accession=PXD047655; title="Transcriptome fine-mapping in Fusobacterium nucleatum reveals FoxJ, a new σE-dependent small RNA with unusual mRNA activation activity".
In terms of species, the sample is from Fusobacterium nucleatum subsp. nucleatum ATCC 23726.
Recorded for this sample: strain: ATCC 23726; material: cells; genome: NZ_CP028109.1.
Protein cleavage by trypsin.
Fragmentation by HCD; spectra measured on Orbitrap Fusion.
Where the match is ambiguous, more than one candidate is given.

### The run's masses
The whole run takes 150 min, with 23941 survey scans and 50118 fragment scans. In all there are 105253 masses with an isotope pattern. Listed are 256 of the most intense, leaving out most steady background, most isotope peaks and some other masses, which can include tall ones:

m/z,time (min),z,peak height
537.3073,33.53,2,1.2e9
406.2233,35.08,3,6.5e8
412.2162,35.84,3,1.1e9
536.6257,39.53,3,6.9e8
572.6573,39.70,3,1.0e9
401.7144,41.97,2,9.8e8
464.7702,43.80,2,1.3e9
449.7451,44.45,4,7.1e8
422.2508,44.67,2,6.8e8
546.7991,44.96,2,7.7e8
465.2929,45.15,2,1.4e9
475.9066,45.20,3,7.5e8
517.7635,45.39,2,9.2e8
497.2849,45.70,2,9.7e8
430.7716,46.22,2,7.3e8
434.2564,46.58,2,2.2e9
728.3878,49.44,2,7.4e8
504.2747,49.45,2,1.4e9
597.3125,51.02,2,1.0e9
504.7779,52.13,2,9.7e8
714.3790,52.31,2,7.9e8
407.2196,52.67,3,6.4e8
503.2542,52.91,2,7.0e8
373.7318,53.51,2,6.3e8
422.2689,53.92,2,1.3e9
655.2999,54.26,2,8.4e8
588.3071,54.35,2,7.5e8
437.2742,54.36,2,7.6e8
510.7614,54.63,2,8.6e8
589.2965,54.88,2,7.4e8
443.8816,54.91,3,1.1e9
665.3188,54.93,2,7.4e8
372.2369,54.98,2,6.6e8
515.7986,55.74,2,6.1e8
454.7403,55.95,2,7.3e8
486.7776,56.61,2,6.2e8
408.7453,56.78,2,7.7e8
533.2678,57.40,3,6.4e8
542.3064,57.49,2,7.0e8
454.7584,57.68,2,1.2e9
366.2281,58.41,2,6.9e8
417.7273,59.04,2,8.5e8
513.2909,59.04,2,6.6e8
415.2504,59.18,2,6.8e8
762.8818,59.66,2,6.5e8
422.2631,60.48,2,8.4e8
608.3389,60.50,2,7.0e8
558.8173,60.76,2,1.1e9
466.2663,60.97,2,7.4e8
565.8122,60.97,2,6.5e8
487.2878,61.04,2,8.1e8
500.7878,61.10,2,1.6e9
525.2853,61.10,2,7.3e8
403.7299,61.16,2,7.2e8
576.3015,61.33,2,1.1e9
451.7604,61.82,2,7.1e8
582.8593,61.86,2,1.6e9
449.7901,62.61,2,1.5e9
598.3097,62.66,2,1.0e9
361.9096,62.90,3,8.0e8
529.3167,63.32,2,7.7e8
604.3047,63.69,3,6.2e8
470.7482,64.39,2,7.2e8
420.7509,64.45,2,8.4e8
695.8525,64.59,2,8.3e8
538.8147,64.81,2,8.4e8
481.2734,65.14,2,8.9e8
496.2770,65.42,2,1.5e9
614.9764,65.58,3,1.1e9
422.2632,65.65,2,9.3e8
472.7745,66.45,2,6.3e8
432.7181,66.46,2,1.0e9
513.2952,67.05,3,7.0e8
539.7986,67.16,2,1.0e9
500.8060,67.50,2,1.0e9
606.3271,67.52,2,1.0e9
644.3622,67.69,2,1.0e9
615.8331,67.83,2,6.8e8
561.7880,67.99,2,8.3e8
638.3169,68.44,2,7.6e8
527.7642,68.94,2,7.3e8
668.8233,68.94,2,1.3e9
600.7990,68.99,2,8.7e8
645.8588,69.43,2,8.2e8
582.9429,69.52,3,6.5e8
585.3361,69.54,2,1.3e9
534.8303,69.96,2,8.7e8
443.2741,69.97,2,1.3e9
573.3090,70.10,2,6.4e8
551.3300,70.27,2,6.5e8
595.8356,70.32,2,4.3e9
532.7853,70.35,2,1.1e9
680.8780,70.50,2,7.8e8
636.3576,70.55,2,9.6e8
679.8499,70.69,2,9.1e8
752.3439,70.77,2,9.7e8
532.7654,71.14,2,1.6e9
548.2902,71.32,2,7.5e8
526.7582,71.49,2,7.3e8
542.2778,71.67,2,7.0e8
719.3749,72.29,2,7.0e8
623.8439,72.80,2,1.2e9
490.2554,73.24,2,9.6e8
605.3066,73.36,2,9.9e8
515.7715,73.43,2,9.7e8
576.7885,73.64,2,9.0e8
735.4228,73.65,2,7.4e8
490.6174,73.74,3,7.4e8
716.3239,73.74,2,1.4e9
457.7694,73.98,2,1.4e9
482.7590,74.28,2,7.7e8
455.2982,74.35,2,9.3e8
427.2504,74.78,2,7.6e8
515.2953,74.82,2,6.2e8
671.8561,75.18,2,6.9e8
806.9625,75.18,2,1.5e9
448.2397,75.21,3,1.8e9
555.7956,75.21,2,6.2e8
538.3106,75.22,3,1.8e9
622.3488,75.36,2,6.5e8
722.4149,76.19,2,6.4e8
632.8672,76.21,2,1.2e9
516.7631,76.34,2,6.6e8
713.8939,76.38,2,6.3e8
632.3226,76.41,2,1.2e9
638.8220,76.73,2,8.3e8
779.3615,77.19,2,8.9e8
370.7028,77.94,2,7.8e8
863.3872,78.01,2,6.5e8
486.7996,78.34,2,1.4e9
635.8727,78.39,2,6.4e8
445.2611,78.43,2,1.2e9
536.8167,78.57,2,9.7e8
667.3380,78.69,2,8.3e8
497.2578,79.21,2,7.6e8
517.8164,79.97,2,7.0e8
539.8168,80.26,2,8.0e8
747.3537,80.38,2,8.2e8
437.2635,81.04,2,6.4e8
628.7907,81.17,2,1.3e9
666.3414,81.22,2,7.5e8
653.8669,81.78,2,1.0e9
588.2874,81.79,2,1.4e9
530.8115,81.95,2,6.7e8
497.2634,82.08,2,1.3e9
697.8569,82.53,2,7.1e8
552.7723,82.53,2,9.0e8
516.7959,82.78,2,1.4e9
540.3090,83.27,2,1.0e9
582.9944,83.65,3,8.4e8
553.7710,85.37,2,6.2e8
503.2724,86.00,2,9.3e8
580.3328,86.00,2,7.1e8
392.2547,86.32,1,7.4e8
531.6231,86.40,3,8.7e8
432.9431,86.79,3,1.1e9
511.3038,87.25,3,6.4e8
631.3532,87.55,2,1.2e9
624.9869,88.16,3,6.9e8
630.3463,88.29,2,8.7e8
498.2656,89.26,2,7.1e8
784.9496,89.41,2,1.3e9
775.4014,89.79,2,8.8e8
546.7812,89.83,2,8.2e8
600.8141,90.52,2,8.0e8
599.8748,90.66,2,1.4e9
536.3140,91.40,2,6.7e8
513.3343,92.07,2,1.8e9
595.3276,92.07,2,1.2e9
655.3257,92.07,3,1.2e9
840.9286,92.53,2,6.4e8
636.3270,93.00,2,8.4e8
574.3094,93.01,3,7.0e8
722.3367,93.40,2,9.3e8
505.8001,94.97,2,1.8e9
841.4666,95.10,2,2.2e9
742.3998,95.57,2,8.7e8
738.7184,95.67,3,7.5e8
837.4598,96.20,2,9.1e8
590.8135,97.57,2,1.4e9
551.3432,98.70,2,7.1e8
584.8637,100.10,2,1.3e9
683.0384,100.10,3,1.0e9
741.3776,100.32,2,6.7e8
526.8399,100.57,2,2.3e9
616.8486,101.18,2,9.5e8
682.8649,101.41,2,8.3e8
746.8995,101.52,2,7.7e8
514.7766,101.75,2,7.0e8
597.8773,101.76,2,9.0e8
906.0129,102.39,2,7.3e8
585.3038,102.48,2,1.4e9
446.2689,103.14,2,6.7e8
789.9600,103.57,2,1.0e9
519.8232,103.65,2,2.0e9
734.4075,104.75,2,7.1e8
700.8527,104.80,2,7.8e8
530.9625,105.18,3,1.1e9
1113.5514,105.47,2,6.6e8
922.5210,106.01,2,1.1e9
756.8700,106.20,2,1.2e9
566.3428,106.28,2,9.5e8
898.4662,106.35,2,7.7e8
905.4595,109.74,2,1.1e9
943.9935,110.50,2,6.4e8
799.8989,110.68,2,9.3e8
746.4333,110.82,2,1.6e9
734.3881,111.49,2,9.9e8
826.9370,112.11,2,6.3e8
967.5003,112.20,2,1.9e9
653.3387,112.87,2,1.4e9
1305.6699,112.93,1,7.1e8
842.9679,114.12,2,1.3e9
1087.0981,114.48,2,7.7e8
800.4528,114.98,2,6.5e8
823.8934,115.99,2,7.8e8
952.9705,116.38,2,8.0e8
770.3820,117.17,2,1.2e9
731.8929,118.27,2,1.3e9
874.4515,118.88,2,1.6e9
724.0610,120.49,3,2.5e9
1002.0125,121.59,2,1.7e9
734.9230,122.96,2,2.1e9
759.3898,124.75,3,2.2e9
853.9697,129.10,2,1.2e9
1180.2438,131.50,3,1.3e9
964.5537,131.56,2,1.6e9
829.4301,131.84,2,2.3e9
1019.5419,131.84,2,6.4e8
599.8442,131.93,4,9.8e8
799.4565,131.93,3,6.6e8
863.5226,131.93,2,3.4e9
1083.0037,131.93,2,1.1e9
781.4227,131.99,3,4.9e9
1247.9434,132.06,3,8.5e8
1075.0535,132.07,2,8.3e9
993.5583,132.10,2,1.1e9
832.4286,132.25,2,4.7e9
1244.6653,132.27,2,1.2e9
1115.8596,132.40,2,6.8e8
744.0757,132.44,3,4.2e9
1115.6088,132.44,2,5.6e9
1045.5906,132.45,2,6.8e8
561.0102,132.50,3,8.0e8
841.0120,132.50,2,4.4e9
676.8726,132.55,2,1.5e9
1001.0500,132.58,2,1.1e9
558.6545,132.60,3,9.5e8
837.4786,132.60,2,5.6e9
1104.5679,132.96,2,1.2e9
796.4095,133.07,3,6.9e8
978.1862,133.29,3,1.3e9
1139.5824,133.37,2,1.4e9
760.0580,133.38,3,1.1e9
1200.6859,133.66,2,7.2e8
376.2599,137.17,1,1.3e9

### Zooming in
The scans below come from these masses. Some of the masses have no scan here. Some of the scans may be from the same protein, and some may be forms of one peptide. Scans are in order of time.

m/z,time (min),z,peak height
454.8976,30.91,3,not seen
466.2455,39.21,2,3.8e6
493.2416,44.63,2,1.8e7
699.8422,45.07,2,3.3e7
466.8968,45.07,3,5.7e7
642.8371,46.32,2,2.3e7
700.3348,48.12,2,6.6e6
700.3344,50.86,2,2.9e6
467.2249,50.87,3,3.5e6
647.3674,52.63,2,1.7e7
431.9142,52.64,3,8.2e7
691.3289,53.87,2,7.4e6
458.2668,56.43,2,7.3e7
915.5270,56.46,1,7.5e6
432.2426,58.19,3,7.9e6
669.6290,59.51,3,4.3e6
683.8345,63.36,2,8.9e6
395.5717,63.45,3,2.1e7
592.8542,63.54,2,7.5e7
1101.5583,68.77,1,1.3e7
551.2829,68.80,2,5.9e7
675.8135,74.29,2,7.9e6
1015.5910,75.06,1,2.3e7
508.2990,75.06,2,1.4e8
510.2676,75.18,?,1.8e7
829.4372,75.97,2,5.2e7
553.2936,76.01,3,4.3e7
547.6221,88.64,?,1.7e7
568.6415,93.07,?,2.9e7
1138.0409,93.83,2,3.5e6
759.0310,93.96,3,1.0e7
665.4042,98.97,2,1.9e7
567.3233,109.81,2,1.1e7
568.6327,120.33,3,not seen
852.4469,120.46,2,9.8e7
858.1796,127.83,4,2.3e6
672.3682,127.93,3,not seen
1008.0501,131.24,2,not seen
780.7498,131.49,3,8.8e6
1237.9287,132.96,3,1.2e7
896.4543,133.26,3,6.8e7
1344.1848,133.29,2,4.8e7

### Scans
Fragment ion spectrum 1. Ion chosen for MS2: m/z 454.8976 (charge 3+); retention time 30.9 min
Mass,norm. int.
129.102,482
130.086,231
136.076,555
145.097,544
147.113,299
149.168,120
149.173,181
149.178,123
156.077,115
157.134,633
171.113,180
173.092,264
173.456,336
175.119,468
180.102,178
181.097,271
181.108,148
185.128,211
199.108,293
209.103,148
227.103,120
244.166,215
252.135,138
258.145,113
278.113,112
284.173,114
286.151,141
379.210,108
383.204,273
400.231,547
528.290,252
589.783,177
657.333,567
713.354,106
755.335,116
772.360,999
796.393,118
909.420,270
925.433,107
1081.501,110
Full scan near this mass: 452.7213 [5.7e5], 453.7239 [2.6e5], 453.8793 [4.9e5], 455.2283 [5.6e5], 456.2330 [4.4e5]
Interpretation: IAPTSHNNQPQR
Confidence: high, 90%
Fragment ions: a2 (157.134); y3 (400.231); y1 (175.119); y3-NH3 (383.204); y4 (528.290); b2 (185.128); y10(2+) (589.783); y2-NH3 (286.151)

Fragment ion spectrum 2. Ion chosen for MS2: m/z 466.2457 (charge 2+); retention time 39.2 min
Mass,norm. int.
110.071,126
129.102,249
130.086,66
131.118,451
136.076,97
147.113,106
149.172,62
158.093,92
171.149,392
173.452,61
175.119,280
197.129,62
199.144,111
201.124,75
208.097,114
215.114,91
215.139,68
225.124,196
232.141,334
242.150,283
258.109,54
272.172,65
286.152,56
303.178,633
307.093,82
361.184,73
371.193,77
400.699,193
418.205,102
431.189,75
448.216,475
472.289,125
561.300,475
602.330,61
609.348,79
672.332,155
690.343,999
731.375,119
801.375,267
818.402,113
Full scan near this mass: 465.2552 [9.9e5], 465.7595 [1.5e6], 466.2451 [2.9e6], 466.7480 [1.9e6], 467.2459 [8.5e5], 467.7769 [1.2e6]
Interpretation: LQEISEGR
Confidence: very high, 99%
Fragment ions: y6 (690.343); y4 (448.216); y5 (561.300); y2 (232.141); b2 (242.150); y1 (175.119); y7-NH3 (801.375); b2-NH3 (225.124); y7-H2O(2+) (400.699); y6-H2O (672.332); y7 (818.402); y1-NH3 (158.093); y2-NH3 (215.114); b3 (371.193); y4-NH3 (431.189); int. IS (201.124); y3 (361.184); int. QE (258.109)

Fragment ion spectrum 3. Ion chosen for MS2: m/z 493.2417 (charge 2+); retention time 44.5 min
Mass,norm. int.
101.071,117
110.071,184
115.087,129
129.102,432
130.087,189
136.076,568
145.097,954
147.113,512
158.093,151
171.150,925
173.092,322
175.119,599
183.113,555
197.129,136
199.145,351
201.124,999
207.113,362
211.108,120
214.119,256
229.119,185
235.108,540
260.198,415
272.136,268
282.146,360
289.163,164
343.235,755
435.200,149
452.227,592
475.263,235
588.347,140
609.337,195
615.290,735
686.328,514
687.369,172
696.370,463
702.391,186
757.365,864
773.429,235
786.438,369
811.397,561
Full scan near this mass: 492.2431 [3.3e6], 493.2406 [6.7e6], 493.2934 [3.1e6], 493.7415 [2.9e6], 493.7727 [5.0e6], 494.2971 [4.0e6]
Interpretation: EVAAYYNR
Confidence: very high, 99%
Fragment ions: a2 (201.124); y6 (757.365); y4 (615.290); y1 (175.119); y3 (452.227); imm. Y (136.076); y5 (686.328); b3-H2O (282.146); y2-NH3 (272.136); b2 (229.119); y2 (289.163); y1-NH3 (158.093); y3-NH3 (435.200); b2-H2O (211.108)
Another precursor seems to contribute: VNANLSVNR [z=2] - b2 (214.119); y4 (475.263); y5 (588.347); y6 (702.391); y7 (773.429)

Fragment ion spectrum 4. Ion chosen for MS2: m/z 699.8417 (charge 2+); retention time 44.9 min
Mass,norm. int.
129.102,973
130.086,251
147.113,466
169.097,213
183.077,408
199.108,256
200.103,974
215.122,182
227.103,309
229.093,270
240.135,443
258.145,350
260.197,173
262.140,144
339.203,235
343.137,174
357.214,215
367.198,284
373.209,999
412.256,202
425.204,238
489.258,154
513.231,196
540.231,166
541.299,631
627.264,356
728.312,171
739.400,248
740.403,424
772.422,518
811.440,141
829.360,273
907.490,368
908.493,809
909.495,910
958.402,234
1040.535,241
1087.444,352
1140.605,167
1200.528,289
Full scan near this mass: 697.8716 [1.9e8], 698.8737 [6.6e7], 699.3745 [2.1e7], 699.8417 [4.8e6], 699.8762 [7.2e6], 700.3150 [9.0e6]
Interpretation: NNNFHPGASAEIK
Confidence: very high, 99%
Fragment ions: y1-H2O (129.102); y8 (772.422); y1 (147.113); b5 (627.264); b2 (229.093); y1-NH3 (130.086); int. PGASAE (513.231); b3 (343.137); y2 (260.197)

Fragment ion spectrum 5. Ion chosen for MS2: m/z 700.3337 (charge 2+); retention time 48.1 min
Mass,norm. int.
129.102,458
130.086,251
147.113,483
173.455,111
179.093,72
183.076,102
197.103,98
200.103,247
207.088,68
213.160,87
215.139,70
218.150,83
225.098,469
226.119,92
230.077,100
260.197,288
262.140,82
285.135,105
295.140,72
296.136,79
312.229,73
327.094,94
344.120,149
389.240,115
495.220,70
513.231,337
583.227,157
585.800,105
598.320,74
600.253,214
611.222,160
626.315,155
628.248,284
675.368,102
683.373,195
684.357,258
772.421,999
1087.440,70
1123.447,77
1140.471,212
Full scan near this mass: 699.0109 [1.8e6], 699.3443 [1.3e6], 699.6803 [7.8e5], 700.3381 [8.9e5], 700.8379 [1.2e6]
Interpretation: DNNFHPGASAEIK
Confidence: very high, 99%
Fragment ions: y8 (772.421); y1 (147.113); y1-H2O (129.102); int. PGASAE (513.231); y2 (260.197); b5 (628.248); y1-NH3 (130.086); a5 (600.253); b11 (1140.471); b5-NH3 (611.222); b3 (344.120); y3 (389.240); int. FH (285.135); y11(2+) (585.800); y7 (675.368); b2 (230.077); b3-NH3 (327.094); int. PGA (226.119); b11-NH3 (1123.447)

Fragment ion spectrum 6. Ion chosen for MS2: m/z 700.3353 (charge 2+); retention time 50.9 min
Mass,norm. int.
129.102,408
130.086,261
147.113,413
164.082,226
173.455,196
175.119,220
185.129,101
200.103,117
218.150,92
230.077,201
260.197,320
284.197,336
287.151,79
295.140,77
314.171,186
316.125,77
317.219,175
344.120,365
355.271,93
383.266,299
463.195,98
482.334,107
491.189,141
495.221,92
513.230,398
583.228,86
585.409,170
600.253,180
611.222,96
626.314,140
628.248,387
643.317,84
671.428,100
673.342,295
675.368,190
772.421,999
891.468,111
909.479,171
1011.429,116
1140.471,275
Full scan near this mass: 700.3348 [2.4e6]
The same precursor as scan 5, but 3 min later. Recurring here: scan 5's b2, b3, b5, b11, y1, y2, y7 and y8.
Interpretation: DNNFHPGASAEIK
Confidence: very high, 99%
Fragment ions: y8 (772.421); y1 (147.113); y1-H2O (129.102); int. PGASAE (513.230); b5 (628.248); b3 (344.120); y2 (260.197); b11 (1140.471); y1-NH3 (130.086); b2 (230.077); y7 (675.368); int. AEI (314.171); a5 (600.253); y9 (909.479); b4 (491.189); b10 (1011.429); y9-H2O (891.468); a4 (463.195); b5-NH3 (611.222); a3 (316.125)

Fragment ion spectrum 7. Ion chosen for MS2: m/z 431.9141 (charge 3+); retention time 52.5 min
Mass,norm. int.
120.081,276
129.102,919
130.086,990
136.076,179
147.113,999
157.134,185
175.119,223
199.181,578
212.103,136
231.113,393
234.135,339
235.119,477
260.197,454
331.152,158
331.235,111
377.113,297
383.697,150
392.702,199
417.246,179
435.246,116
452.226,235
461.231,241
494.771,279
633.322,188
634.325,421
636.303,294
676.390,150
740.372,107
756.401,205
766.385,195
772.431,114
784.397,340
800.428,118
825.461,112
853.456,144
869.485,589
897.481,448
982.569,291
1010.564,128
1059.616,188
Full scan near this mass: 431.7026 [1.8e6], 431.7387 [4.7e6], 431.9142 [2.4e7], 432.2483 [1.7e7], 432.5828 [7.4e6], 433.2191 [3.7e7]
Interpretation: HPNSDRLTLLK
Confidence: high, 90%
Fragment ions: y1 (147.113); y1-NH3 (130.086); y1-H2O (129.102); b2 (235.119); y2 (260.197); b8(2+) (461.231); b8-H2O(2+) (452.226); y9 (1059.616); b3-H2O (331.152)

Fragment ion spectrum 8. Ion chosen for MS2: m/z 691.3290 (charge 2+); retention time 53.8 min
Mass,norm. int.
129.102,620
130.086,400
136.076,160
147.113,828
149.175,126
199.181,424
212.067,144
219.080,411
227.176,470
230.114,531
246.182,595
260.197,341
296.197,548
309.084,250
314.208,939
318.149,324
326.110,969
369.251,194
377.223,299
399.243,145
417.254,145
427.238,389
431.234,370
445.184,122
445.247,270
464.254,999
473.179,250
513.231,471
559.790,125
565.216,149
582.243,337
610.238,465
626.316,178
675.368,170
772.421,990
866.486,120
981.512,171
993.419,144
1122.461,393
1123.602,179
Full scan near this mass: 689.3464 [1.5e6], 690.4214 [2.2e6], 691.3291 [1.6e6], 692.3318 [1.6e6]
Relative to scan 5, this peptide measures about 18.01 Da lighter. Recurring here: that scan's y1, y2, y7 and y8. Shifted by that mass: that scan's b2 to 212.067, b3 to 326.110, b5 to 610.238, b11 to 1122.461.
Interpretation: D(-18.01)NNFHPGASAEIK
Confidence: high, 90%
Fragment ions: y8 (772.421); b3 (326.110); y1 (147.113); y1-H2O (129.102); int. ASA (230.114); int. PGASAE (513.231); b5 (610.238); y1-NH3 (130.086); b11 (1122.461); y2 (260.197); a5 (582.243); b3-NH3 (309.084); b4 (473.179); y7 (675.368); b10 (993.419); b2 (212.067); a4 (445.184)

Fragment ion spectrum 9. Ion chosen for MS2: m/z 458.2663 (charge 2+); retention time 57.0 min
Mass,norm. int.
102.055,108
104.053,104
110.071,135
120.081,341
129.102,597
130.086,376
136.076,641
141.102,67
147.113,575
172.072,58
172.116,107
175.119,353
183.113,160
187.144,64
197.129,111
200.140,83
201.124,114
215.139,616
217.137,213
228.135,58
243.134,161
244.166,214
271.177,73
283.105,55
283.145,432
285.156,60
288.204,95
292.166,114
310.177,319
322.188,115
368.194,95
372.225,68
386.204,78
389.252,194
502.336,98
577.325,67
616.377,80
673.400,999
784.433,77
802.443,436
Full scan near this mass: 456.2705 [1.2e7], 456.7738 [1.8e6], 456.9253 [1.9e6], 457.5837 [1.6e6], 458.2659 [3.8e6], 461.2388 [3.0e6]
Interpretation: LEGNITIR
Confidence: very high, 99%
Fragment ions: y6 (673.400); a2 (215.139); y7 (802.443); y1 (175.119); y3 (389.252); b2 (243.134); imm. E (102.055); y4 (502.336); y2 (288.204); y5 (616.377); int. GNIT (386.204); y7-H2O (784.433); y2-NH3 (271.177); y3-NH3 (372.225); int. GNI (285.156)

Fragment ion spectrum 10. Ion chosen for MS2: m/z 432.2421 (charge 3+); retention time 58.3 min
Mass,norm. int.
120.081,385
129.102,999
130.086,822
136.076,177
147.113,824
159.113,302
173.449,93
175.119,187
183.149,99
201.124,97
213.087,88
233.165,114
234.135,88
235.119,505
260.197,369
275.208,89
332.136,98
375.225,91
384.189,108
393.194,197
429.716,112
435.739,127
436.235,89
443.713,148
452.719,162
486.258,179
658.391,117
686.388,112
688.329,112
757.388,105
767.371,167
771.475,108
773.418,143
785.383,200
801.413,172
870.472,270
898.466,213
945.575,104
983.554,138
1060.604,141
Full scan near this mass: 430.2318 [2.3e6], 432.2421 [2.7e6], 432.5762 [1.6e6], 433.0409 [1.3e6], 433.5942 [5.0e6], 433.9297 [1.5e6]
Relative to scan 7, the neutral mass is about 0.98 Da heavier. Shared peaks include scan 7's b2, y1 and y2. Shifted by that mass: that scan's y9 to 1060.604.
Interpretation: HPN(+0.98)SDRLTLLK
Confidence: moderate, 80%
Other candidates: something else, very low, 20%
Fragment ions: y1-H2O (129.102); y1 (147.113); y1-NH3 (130.086); b2 (235.119); y2 (260.197); b8-H2O(2+) (452.719); y9 (1060.604); y8 (945.575); b3-H2O (332.136)

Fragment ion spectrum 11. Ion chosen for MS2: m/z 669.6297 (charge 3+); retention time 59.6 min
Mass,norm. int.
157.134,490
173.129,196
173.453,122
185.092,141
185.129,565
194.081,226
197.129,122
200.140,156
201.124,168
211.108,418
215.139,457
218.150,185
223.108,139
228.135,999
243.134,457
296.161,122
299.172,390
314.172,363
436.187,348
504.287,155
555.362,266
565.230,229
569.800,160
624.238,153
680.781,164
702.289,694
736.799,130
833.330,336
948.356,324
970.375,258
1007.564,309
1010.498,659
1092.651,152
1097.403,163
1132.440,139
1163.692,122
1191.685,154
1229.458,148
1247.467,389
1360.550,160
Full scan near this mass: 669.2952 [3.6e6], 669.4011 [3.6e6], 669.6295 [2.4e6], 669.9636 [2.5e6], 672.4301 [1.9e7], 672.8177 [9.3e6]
Interpretation: DVESYGMLC(+57.02)SEAELGFAK with an M+1 precursor
Confidence: low, 45%
Other candidates: something else, low, 55%
Fragment ions: y2 (218.150); y2-NH3 (201.124); y2-H2O (200.140)

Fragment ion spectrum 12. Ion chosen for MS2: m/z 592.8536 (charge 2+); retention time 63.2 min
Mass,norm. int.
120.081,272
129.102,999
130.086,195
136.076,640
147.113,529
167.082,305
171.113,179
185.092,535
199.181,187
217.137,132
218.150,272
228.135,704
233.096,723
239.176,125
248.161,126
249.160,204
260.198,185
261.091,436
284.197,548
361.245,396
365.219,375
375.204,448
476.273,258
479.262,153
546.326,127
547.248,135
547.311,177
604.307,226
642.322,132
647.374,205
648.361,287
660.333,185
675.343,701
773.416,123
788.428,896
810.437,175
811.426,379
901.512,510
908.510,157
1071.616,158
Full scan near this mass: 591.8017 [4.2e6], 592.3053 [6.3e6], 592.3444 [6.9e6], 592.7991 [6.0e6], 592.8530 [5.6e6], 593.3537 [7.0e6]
Interpretation: IGIILAGREDK
Confidence: very high, 99%
Fragment ions: y1-H2O (129.102); y7 (788.428); y6 (675.343); b3 (284.197); y1 (147.113); y8 (901.512); y5 (604.307); y1-NH3 (130.086); b2 (171.113); y10 (1071.616)

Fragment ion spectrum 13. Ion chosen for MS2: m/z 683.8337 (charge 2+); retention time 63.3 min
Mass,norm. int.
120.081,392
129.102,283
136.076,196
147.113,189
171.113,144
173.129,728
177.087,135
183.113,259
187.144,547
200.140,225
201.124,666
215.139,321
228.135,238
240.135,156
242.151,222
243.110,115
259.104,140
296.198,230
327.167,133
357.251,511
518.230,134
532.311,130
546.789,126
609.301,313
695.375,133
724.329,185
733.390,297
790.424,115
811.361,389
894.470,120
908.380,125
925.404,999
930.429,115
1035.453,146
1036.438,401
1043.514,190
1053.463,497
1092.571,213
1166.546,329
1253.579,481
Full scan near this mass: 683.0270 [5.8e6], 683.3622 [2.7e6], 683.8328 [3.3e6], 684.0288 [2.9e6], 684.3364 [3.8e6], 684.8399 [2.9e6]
Interpretation: ISLQNSDREFAS
Confidence: very high, 99%
Fragment ions: y8 (925.404); a2 (173.129); b2 (201.124); y9 (1053.463); y11 (1253.579); y9-NH3 (1036.438); imm. F (120.081); y7 (811.361); y10 (1166.546); y5 (609.301); b2-H2O (183.113); b3-H2O (296.198); int. LQ (242.151); b9 (1043.514); y6 (724.329); y9-H2O (1035.453); y2 (177.087); y9-H2O(2+) (518.230); y8-NH3 (908.380); int. QN (243.110)

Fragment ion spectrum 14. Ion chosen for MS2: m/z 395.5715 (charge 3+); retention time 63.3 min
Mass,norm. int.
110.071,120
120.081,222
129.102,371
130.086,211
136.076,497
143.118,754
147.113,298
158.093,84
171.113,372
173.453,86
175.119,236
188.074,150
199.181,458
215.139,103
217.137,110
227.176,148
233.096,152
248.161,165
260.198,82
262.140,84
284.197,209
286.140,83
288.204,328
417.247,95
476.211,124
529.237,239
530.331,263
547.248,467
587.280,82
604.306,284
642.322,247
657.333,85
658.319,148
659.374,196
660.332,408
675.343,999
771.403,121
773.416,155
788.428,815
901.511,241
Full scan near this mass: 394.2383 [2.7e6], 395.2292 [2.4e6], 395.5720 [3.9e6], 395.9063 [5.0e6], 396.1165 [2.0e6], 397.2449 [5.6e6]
The same neutral mass as scan 12, at another charge and at about the same time. Shared peaks include scan 12's b2, b3, y1, y5, y6, y7 and y8.
Interpretation: IGIILAGREDK
Confidence: very high, 99%
Fragment ions: y6 (675.343); y7 (788.428); a2 (143.118); int. II-CO (199.181); b2 (171.113); y1-H2O (129.102); y1 (147.113); y5 (604.306); y8 (901.511); y1-NH3 (130.086); b3 (284.197); int. II (227.176); y6-NH3 (658.319); y7-NH3 (771.403); y6-H2O (657.333); y2 (262.140); y5-NH3 (587.280)

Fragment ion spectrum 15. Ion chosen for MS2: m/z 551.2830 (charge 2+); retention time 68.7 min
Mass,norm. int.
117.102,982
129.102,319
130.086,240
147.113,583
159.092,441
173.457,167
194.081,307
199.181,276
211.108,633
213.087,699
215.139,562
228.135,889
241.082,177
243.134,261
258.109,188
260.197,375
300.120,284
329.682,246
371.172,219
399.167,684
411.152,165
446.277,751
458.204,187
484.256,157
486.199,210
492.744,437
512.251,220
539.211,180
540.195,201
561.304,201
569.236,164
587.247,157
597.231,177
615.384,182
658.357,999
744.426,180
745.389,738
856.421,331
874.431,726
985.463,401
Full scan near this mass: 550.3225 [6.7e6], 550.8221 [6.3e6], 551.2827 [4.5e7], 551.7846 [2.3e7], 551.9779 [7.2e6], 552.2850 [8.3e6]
Interpretation: VQESPDWLK
Confidence: very high, 99%
Fragment ions: y5 (658.357); b2 (228.135); y3 (446.277); y6 (745.389); y7 (874.431); int. PD (213.087); int. PDW (399.167); b2-NH3 (211.108); y1 (147.113); imm. W (159.092); y8-H2O(2+) (492.744); y8-NH3 (985.463); y2 (260.197); y7-H2O (856.421); y1-H2O (129.102); int. SPD (300.120); y5(2+) (329.682); y1-NH3 (130.086); int. PDWL (512.251); int. SPDW (486.199); y4 (561.304); int. QE (258.109)

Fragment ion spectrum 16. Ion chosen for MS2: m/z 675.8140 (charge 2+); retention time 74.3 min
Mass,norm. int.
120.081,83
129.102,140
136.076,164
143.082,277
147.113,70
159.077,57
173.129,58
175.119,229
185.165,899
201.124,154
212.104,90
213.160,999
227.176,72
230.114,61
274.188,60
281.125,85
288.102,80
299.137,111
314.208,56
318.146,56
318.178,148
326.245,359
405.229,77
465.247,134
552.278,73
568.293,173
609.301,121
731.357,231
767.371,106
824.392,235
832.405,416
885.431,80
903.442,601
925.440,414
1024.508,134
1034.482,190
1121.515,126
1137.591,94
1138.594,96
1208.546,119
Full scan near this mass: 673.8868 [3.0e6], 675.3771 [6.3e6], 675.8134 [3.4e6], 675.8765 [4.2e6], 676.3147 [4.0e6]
Interpretation: AASSMATYYMVR
Confidence: very high, 99%
Fragment ions: y7 (903.442); y6 (832.405); b2 (143.082); y5 (731.357); y1 (175.119); y8 (1034.482); y4 (568.293); imm. Y (136.076); y9 (1121.515); y10 (1208.546); b4-H2O (299.137); b3-H2O (212.104); y7-H2O (885.431); y3 (405.229); b3 (230.114); y2 (274.188)

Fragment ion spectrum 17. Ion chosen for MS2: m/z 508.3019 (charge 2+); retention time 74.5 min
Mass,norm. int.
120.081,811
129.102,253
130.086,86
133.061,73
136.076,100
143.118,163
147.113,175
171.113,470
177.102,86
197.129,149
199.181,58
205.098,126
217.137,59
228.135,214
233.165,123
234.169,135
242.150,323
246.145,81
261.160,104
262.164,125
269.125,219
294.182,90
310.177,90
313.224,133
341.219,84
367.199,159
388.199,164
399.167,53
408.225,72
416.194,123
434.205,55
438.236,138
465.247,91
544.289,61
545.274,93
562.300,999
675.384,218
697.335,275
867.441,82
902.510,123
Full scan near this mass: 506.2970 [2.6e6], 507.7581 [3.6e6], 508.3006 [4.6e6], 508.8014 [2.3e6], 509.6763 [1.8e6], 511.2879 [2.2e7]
Interpretation: IGAVLPGNFK
Confidence: very high, 99%
Fragment ions: y5 (562.300); imm. F (120.081); b2 (171.113); b3 (242.150); y1-H2O (129.102); int. PGN (269.125); y6 (675.384); int. GAV (228.135); y1 (147.113); a2 (143.118); a4 (313.224); y9 (902.510); int. PGNF (416.194); y5-NH3 (545.274); y4 (465.247); y2 (294.182); y1-NH3 (130.086); b4 (341.219); y3 (408.225)

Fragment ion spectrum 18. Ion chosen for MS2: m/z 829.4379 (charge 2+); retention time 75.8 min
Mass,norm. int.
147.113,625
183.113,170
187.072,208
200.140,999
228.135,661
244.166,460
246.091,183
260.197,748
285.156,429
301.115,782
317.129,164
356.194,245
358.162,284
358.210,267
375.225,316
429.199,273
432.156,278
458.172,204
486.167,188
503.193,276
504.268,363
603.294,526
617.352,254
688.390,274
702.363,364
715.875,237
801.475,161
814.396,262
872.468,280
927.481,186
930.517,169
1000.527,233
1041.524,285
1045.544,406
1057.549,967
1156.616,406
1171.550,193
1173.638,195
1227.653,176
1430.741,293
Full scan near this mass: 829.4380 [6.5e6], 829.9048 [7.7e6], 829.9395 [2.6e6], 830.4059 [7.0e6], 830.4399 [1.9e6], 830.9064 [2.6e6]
Interpretation: NLGAEKDELAIEDLK
Confidence: very high, 99%
Fragment ions: a2 (200.140); y2 (260.197); b2 (228.135); y1 (147.113); b3 (285.156); y9 (1045.544); y10-NH3 (1156.616); y4 (504.268); y3 (375.225); y13 (1430.741); b10 (1041.524); int. DEL (358.162); y6 (688.390); int. DELA (429.199); y5 (617.352); b4 (356.194); y13(2+) (715.875); y10 (1173.638); y8 (930.517); y7 (801.475)

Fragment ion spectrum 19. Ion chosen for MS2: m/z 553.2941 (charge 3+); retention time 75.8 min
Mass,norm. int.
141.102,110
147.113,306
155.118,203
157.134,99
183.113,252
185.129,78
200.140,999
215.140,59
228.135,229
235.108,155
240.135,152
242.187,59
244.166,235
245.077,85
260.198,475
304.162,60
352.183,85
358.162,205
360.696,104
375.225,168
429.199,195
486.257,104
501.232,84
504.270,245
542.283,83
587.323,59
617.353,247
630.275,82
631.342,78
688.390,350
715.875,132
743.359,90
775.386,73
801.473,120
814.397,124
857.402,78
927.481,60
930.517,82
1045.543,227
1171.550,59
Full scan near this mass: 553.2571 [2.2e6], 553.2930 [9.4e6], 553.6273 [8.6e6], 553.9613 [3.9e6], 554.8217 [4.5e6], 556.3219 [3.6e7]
The same neutral mass as scan 18, at another charge and at about the same time. Recurring here: scan 18's y3, y4, y5, y6, y7, y8, y9 and y13(2+).
Interpretation: NLGAEKDELAIEDLK
Confidence: very high, 99%
Fragment ions: a2 (200.140); y2 (260.198); y6 (688.390); y1 (147.113); y5 (617.353); y4 (504.270); b2 (228.135); y9 (1045.543); int. DEL (358.162); int. DELA (429.199); y3 (375.225); y13(2+) (715.875); y7 (801.473); y4-H2O (486.257); int. LA-CO (157.134); int. DE (245.077); y8 (930.517); int. LA (185.129); b8 (857.402); y2-H2O (242.187); y10(2+) (587.323)

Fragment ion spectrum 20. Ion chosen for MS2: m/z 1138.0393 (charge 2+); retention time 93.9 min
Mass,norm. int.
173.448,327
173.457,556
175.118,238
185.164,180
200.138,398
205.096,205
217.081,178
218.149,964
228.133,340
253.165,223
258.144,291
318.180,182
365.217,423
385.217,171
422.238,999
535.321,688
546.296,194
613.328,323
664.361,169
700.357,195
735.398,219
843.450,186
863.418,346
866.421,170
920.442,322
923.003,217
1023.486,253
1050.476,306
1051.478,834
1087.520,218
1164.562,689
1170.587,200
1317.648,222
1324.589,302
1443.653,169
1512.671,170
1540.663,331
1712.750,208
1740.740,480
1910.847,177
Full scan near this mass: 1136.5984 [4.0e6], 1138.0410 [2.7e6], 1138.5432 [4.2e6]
Interpretation: IRDVESYGMLC(+57.02)SEAELGFAK
Confidence: very high, 99%
Fragment ions: y4 (422.238); y2 (218.149); b9 (1051.478); b10 (1164.562); y5 (535.321); b15 (1740.740); y3 (365.217); y2-H2O (200.138); b7 (863.418); b13 (1540.663); b5 (613.328); b8 (920.442); b11 (1324.589); a9 (1023.486); b2-NH3 (253.165); y7 (735.398); a15 (1712.750); int. GF (205.096); b6 (700.357); int. LGF (318.180); int. ES (217.081); b17 (1910.847); b3 (385.217); a13 (1512.671); y6 (664.361)

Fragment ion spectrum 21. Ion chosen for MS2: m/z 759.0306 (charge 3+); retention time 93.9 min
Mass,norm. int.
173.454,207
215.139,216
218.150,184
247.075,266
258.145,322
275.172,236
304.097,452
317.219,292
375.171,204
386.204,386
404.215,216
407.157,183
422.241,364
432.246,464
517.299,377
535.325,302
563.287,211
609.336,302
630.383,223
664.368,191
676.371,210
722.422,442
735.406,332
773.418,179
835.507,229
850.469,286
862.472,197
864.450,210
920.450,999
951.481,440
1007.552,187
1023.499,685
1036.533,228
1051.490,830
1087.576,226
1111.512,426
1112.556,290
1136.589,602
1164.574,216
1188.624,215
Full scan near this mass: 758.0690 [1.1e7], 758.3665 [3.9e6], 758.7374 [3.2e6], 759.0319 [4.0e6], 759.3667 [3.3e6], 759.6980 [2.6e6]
The same neutral mass as scan 20, in a different charge state and at about the same time. The peaks in common include scan 20's b8, b9, b10, y2, y4, y5, y6 and y7.
Interpretation: IRDVESYGMLC(+57.02)SEAELGFAK
Confidence: very high, 98%
Fragment ions: b8 (920.450); b9 (1051.490); a9 (1023.499); y9 (951.481); y10 (1111.512); y4 (422.241); y7 (735.406); y5 (535.325); b10 (1164.574); y8 (864.450); y6 (664.368); y2 (218.150)
Another precursor seems to contribute: IGVTTHLIGDEVDAGYIIEQK [z=3] - y2 (275.172); y3 (404.215); y4 (517.299); b6 (609.336); y5 (630.383); b7 (722.422); b8 (835.507); y7 (850.469); b10 (1007.552); y9 (1036.533)

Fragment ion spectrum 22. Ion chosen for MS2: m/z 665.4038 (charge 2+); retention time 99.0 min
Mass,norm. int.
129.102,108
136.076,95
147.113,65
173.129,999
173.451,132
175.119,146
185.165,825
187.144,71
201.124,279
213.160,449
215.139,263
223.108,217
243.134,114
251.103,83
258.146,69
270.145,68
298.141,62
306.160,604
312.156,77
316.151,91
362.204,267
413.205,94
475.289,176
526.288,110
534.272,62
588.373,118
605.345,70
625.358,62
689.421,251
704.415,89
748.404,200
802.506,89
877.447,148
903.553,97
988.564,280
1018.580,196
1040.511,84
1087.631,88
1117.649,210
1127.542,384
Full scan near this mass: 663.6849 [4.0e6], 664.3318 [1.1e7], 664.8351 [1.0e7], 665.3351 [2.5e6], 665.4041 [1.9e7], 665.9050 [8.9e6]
Interpretation: LVVDTITLLSQK
Confidence: very high, 99%
Fragment ions: a2 (185.165); b2 (213.160); y3 (362.204); y6 (689.421); y10 (1117.649); y9 (1018.580); y4 (475.289); y5 (588.373); y1-H2O (129.102); y8 (903.553); int. VDT (316.151); y7 (802.506); y2-NH3 (258.146); y1 (147.113); int. VDT-H2O (298.141)
Another precursor seems to contribute: TVSYETLLDMR [z=2] - y1 (175.119); b2 (201.124); y2 (306.160); y4 (534.272); y6 (748.404); y7 (877.447); y8 (1040.511); y9 (1127.542)

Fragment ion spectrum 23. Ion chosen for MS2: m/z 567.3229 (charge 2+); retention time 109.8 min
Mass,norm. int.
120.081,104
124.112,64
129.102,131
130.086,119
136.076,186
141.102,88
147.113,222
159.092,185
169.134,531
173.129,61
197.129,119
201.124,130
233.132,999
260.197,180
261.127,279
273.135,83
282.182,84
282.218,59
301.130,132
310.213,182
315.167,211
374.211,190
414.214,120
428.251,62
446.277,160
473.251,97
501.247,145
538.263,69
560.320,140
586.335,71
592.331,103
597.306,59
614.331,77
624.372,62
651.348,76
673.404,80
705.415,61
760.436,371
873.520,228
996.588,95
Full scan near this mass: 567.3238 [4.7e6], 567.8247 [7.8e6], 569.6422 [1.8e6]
Interpretation: M(+15.99)LISLNWLK
Confidence: very high, 99%
Fragment ions: a2 (233.132); y6 (760.436); b2 (261.127); y7 (873.520); y1 (147.113); int. SLN (315.167); b3 (374.211); imm. W (159.092); b3-CH4SO (310.213); y2 (260.197); y3 (446.277); int. SLNW (501.247); y4 (560.320); int. NW (301.130); y1-H2O (129.102); int. IS (201.124); int. LNW (414.214); b2-CH4SO (197.129); y1-NH3 (130.086); int. NW-CO (273.135); y5 (673.404); int. ISLN (428.251); b6-CH4SO (624.372); int. IS-CO (173.129)

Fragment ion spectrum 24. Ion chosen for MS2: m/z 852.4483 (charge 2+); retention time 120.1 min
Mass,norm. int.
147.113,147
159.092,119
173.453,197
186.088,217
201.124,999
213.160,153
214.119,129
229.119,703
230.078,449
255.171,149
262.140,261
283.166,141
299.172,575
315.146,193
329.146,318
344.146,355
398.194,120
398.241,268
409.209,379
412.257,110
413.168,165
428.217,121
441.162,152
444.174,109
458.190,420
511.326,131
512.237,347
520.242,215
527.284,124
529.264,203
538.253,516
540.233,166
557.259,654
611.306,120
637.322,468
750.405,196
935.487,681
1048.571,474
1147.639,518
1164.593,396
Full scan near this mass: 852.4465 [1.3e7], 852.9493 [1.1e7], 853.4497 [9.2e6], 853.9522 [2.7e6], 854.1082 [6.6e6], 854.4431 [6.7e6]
Interpretation: DLDNVVIGQIVEFDK
Confidence: very high, 99%
Fragment ions: a2 (201.124); b2 (229.119); y8 (935.487); b5 (557.259); int. IGQ (299.172); y10 (1147.639); y4 (538.253); y9 (1048.571); y5 (637.322); int. DN (230.078); b4 (458.190); y3 (409.209); b3 (344.146); int. DNV (329.146); int. VIGQ (398.241); y2 (262.140); int. GQ (186.088); y4-H2O (520.242); a5 (529.264); y6 (750.405); b5-NH3 (540.233); int. VI (213.160); b4-NH3 (441.162); y1 (147.113); int. NV (214.119); int. DNVV (428.217); int. IGQI (412.257)

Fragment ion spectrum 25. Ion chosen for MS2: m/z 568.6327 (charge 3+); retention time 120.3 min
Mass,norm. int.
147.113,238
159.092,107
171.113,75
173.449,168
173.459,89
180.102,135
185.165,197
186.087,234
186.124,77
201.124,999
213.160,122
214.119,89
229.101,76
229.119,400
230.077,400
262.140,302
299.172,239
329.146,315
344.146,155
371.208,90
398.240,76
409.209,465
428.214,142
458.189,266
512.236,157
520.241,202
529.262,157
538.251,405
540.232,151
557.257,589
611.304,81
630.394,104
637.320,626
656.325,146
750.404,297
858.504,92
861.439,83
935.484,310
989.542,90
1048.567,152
The same neutral mass as scan 24, at another charge and at about the same time. Shared peaks include that scan's y1, y2, y3, y4, y5, y6, y8 and y9.
Interpretation: DLDNVVIGQIVEFDK
Confidence: very high, 99%
Fragment ions: a2 (201.124); y5 (637.320); b5 (557.257); y3 (409.209); y4 (538.251); b2 (229.119); int. DN (230.077); int. DNV (329.146); y8 (935.484); y2 (262.140); y6 (750.404); b4 (458.189); int. IGQ (299.172); y1 (147.113); int. GQ (186.087); y4-H2O (520.241); int. VI-CO (185.165); a5 (529.262); b3 (344.146); y9 (1048.567); b5-NH3 (540.232); b6 (656.325); int. DNVV (428.214); int. VI (213.160); int. NV (214.119); y7-NH3 (861.439); int. NV-CO (186.124); int. VIGQ (398.240); int. IG (171.113)

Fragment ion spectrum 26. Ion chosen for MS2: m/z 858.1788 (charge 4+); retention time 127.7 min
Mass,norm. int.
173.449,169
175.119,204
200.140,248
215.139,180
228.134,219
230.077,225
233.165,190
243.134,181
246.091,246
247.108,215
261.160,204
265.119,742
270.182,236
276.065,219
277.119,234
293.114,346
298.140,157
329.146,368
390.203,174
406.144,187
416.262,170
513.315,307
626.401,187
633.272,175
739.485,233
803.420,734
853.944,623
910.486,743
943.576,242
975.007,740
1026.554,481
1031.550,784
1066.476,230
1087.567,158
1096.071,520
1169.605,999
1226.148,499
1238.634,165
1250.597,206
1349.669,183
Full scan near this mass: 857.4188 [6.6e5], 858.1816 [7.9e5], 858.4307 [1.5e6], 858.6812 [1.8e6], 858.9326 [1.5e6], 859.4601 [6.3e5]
Interpretation: EYMNLNDVIFELEITPNRPDC(+57.02)LSHIGIAR
Confidence: high, 90%
Fragment ions: y20(2+) (1169.605); y18(2+) (1031.550); y16(2+) (910.486); a2 (265.119); y17(2+) (975.007); y14(2+) (803.420); y15(2+) (853.944); y19(2+) (1096.071); y21(2+) (1226.148); y9 (1026.554); int. NDV (329.146); b2 (293.114); int. NL-CO (200.140); int. MN (246.091); int. FE (277.119); int. ND (230.077); int. NL (228.134); int. DC(+57.02) (276.065); y1 (175.119); int. IF (261.160); int. IF-CO (233.165); b3-H2O (406.144); int. EL (243.134); int. IT (215.139); b5-H2O (633.272); int. IFE (390.203); y4 (416.262); y11 (1238.634); y19-NH3(2+) (1087.567)

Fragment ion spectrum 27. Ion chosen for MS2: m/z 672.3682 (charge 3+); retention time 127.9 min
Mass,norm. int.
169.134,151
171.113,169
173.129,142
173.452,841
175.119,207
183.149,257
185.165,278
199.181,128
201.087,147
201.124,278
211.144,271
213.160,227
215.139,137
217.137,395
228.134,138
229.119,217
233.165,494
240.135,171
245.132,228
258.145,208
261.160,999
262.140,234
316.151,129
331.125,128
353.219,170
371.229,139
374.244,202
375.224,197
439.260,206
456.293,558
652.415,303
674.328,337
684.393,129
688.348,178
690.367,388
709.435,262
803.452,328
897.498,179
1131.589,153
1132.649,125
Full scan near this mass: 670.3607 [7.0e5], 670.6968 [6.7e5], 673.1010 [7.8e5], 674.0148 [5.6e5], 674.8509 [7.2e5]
Interpretation: AVSLIAEVTGGDVLSEVIDK
Confidence: high, 90%
Fragment ions: y6 (690.367); y7 (803.452); y2 (262.140); b3 (258.145); y3 (375.224); b3-H2O (240.135); b4-H2O (353.219); b2 (171.113); y11 (1131.589); b4 (371.229); int. SEV (316.151); b7 (684.393); int. TGGD (331.125)

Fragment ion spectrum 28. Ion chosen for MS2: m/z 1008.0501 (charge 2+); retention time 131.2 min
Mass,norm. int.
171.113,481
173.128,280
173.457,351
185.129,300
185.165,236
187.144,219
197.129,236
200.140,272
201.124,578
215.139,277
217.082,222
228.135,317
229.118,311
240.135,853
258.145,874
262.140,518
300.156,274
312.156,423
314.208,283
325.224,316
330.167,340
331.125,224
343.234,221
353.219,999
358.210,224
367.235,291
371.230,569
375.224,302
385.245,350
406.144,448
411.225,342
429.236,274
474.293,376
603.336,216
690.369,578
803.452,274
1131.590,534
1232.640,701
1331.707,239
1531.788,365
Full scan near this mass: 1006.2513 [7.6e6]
Same neutral mass as scan 27, in a different charge state, but 3 min later. The peaks in common include scan 27's b2, b3, b4, y2, y3, y6, y7 and y11.
Interpretation: AVSLIAEVTGGDVLSEVIDK
Confidence: very high, 99%
Fragment ions: b4-H2O (353.219); b3 (258.145); b3-H2O (240.135); y12 (1232.640); int. SL (201.124); y6 (690.369); b4 (371.230); y11 (1131.590); y2 (262.140); b2 (171.113); int. EVT-H2O (312.156); y4 (474.293); y15 (1531.788); int. SLIA (385.245); int. EVT (330.167); int. EV (229.118); y3 (375.224); int. IA (185.129); int. SLI (314.208); int. SL-CO (173.128); int. AEV (300.156); int. VLSE (429.236); y7 (803.452); y13 (1331.707); int. TGGD (331.125); int. SE (217.082); a4 (343.234); y5 (603.336)

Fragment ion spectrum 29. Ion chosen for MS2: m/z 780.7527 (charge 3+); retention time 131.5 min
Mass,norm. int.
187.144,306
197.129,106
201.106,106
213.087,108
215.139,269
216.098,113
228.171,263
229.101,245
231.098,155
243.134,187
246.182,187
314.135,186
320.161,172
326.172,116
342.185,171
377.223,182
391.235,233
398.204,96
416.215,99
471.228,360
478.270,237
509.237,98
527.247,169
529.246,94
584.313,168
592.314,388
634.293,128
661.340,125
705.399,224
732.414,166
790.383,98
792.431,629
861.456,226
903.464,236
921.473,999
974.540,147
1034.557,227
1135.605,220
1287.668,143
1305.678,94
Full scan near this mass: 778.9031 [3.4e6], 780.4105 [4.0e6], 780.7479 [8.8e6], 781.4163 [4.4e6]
Interpretation: VKYPMIEITETIESINTMVK with an M+1 precursor
Confidence: very high, 99%
Fragment ions: y8 (921.473); y7 (792.431); y5 (592.314); int. PMIE (471.228); int. IT-CO (187.144); int. IT (215.139); b2 (228.171); int. PM (229.101); y4 (478.270); y8-H2O (903.464); b3 (391.235); y9 (1034.557); b7 (861.456); y6 (705.399); y10 (1135.605); y2 (246.182); int. IE (243.134); y3 (377.223); int. PMI (342.185); int. PMIEI (584.313); b6 (732.414); int. TE (231.098); b8 (974.540); b11-H2O (1287.668); int. NT (216.098); int. TE-H2O (213.087); int. IT-H2O (197.129); int. PM-CO (201.106); int. SINT (416.215); b11 (1305.678)

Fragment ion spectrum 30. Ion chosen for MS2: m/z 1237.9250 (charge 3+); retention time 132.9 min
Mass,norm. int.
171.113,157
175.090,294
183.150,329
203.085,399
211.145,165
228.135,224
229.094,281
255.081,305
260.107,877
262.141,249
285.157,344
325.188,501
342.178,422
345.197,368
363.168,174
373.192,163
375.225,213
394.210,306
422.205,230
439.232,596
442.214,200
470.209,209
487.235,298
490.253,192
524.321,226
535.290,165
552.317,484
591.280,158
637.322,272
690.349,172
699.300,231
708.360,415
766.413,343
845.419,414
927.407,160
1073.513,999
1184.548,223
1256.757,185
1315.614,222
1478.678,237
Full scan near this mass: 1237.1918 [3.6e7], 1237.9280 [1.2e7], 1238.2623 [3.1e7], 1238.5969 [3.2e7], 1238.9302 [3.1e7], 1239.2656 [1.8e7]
Interpretation: AMGLNPINNIVDITNFVMFEYNQPMHAFDLDK
Confidence: high, 90%
Fragment ions: y9 (1073.513); b3 (260.107); int. NPIN (439.232); int. LNP (325.188); int. PINNI (552.317); int. INN (342.178); y6 (708.360); y7 (845.419); b2 (203.085); a4 (345.197); int. GLN (285.157); int. PI-CO (183.150); b5 (487.235); a2 (175.090); int. NN (229.094); y5 (637.322); y2 (262.141); y12 (1478.678); int. LN (228.135); y10-NH3 (1184.548); y11 (1315.614); y3 (375.225); b5-NH3 (470.209); y4 (490.253); int. TNF (363.168); y6-H2O (690.349); int. PI (211.145); b4 (373.192); int. GL (171.113)

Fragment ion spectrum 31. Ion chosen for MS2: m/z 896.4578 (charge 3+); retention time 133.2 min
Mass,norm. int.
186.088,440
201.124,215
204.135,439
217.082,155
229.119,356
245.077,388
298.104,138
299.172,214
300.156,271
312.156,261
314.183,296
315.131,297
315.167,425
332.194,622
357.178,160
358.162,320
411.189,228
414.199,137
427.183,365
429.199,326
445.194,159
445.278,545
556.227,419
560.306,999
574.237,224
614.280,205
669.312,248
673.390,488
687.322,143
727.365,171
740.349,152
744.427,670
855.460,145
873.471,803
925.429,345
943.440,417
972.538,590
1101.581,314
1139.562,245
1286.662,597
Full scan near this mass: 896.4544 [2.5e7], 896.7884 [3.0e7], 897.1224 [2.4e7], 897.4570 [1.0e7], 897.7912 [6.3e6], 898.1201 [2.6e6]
Interpretation: ESIDEIANALTMIGQEVEAIDIQGK
Confidence: very high, 99%
Fragment ions: y5 (560.306); y8 (873.471); y7 (744.427); y3 (332.194); y12 (1286.662); y9 (972.538); y4 (445.278); y6 (673.390); int. AN (186.088); y2 (204.135); y3-NH3 (315.167); b5-H2O (556.227); b9 (943.440); int. DE (245.077); b4-H2O (427.183); int. ID (229.119); b9-H2O (925.429); int. DEIA (429.199); int. IDE (358.162); y10 (1101.581); int. GQE (315.131); y3-H2O (314.183); int. VEA (300.156); b3-H2O (312.156); b6-H2O (669.312); b11-H2O (1139.562); b5 (574.237); int. SI (201.124); int. IAN (299.172); int. QEV (357.178); b4 (445.194); b2 (217.082); b7-H2O (740.349); y8-H2O (855.460); b6 (687.322); int. GQEV (414.199)

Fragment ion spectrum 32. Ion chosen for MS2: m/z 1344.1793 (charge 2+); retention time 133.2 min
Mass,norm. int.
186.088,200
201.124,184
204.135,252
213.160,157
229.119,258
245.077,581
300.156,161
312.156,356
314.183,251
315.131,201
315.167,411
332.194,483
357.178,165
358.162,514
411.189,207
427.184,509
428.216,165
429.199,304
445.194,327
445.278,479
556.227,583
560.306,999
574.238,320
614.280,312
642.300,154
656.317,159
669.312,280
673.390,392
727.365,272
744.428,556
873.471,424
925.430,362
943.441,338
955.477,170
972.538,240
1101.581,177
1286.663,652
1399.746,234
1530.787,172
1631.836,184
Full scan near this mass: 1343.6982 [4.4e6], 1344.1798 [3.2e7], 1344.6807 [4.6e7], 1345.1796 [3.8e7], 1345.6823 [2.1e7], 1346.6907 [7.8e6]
The same neutral mass as scan 31, in a different charge state and at about the same time. Shared peaks include that scan's y4, y5, y6, y7, y8, y9, y10 and y12.
Interpretation: ESIDEIANALTMIGQEVEAIDIQGK
Confidence: very high, 99%
Fragment ions: y5 (560.306); y12 (1286.663); b5-H2O (556.227); int. DE (245.077); y7 (744.428); int. IDE (358.162); b4-H2O (427.184); y3 (332.194); y4 (445.278); y8 (873.471); y3-NH3 (315.167); y6 (673.390); b9-H2O (925.430); b3-H2O (312.156); b9 (943.441); b4 (445.194); b5 (574.238); int. DEIA (429.199); b6-H2O (669.312); int. ID (229.119); y2 (204.135); y3-H2O (314.183); y9 (972.538); y13 (1399.746); int. GQE (315.131); int. AN (186.088); y15 (1631.836); int. SI (201.124); y10 (1101.581); y14 (1530.787); int. QEV (357.178); int. EIAN (428.216); int. VEA (300.156)

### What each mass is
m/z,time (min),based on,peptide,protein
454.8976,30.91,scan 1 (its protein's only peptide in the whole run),IAPTSHNNQPQR,Diguanylate cyclase (A0A323TYA4) (rests on one peptide)
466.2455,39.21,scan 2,LQEISEGR,"Peptidase, M48 family (D5REG0)"
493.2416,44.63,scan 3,EVAAYYNR,pheT
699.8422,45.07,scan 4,NNNFHPGASAEIK,a variant or close relative of pheT
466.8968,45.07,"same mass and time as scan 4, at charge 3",NNNFHPGASAEIK,a variant or close relative of pheT
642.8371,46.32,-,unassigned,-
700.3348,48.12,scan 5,DNNFHPGASAEIK,a variant or close relative of pheT
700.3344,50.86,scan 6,DNNFHPGASAEIK,a variant or close relative of pheT
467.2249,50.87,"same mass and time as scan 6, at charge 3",DNNFHPGASAEIK,a variant or close relative of pheT
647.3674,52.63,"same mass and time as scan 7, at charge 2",HPNSDRLTLLK,pheT
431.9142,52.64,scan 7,HPNSDRLTLLK,pheT
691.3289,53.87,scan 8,D(-18.01)NNFHPGASAEIK,a variant or close relative of pheT
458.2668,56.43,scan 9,LEGNITIR,pheT
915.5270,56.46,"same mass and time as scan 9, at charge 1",LEGNITIR,pheT
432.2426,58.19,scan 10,HPN(+0.98)SDRLTLLK (uncertain),"pheT, if the peptide is right"
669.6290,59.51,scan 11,DVESYGMLC(+57.02)SEAELGFAK with an M+1 precursor (only a guess),"a variant or close relative of pheT, if the peptide is right"
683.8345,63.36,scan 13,ISLQNSDREFAS,"Peptidase, M48 family (D5REG0)"
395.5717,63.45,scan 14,IGIILAGREDK,a variant or close relative of pheT
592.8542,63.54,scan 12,IGIILAGREDK,a variant or close relative of pheT
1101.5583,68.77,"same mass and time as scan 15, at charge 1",VQESPDWLK,pheT
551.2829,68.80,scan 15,VQESPDWLK,pheT
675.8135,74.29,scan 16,AASSMATYYMVR,"Peptidase, M48 family (D5REG0)"
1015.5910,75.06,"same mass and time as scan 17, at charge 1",IGAVLPGNFK,pheT
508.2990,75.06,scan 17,IGAVLPGNFK,pheT
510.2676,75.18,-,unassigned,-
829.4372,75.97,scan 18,NLGAEKDELAIEDLK,a variant or close relative of pheT
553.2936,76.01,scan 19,NLGAEKDELAIEDLK,a variant or close relative of pheT
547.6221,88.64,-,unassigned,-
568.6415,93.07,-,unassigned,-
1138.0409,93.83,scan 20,IRDVESYGMLC(+57.02)SEAELGFAK,a variant or close relative of pheT
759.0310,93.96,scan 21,IRDVESYGMLC(+57.02)SEAELGFAK,a variant or close relative of pheT
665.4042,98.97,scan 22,LVVDTITLLSQK,"Peptidase, M48 family (D5REG0)"
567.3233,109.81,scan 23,M(+15.99)LISLNWLK,pheT
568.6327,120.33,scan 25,DLDNVVIGQIVEFDK,pheT
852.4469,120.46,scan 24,DLDNVVIGQIVEFDK,pheT
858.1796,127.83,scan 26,EYMNLNDVIFELEITPNRPDC(+57.02)LSHIGIAR,pheT
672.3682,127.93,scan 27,AVSLIAEVTGGDVLSEVIDK,a variant or close relative of pheT
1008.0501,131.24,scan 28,AVSLIAEVTGGDVLSEVIDK,a variant or close relative of pheT
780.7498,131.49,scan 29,VKYPMIEITETIESINTMVK with an M+1 precursor,pheT
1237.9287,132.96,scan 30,AMGLNPINNIVDITNFVMFEYNQPMHAFDLDK,pheT
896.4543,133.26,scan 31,ESIDEIANALTMIGQEVEAIDIQGK,pheT
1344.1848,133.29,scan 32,ESIDEIANALTMIGQEVEAIDIQGK,pheT

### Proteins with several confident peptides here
- Scans 2, 13, 16 and 22: 4 peptides of Peptidase, M48 family (HMPREF0397_1595, D5REG0). These scans cover residues 92-103, 198-209 and 251-270 of its 308 residues.
- Scans 3, 4, 5, 6, 7, 8, 9, 12, 14, 15, 17, 18, 19, 20, 21, 23, 24, 25, 26, 27, 28, 29, 30, 31 and 32: 17 peptides of Phenylalanine--tRNA ligase beta subunit (pheT, Q8RHB5) or of its close relatives. Scans 10 and 11 may belong here too.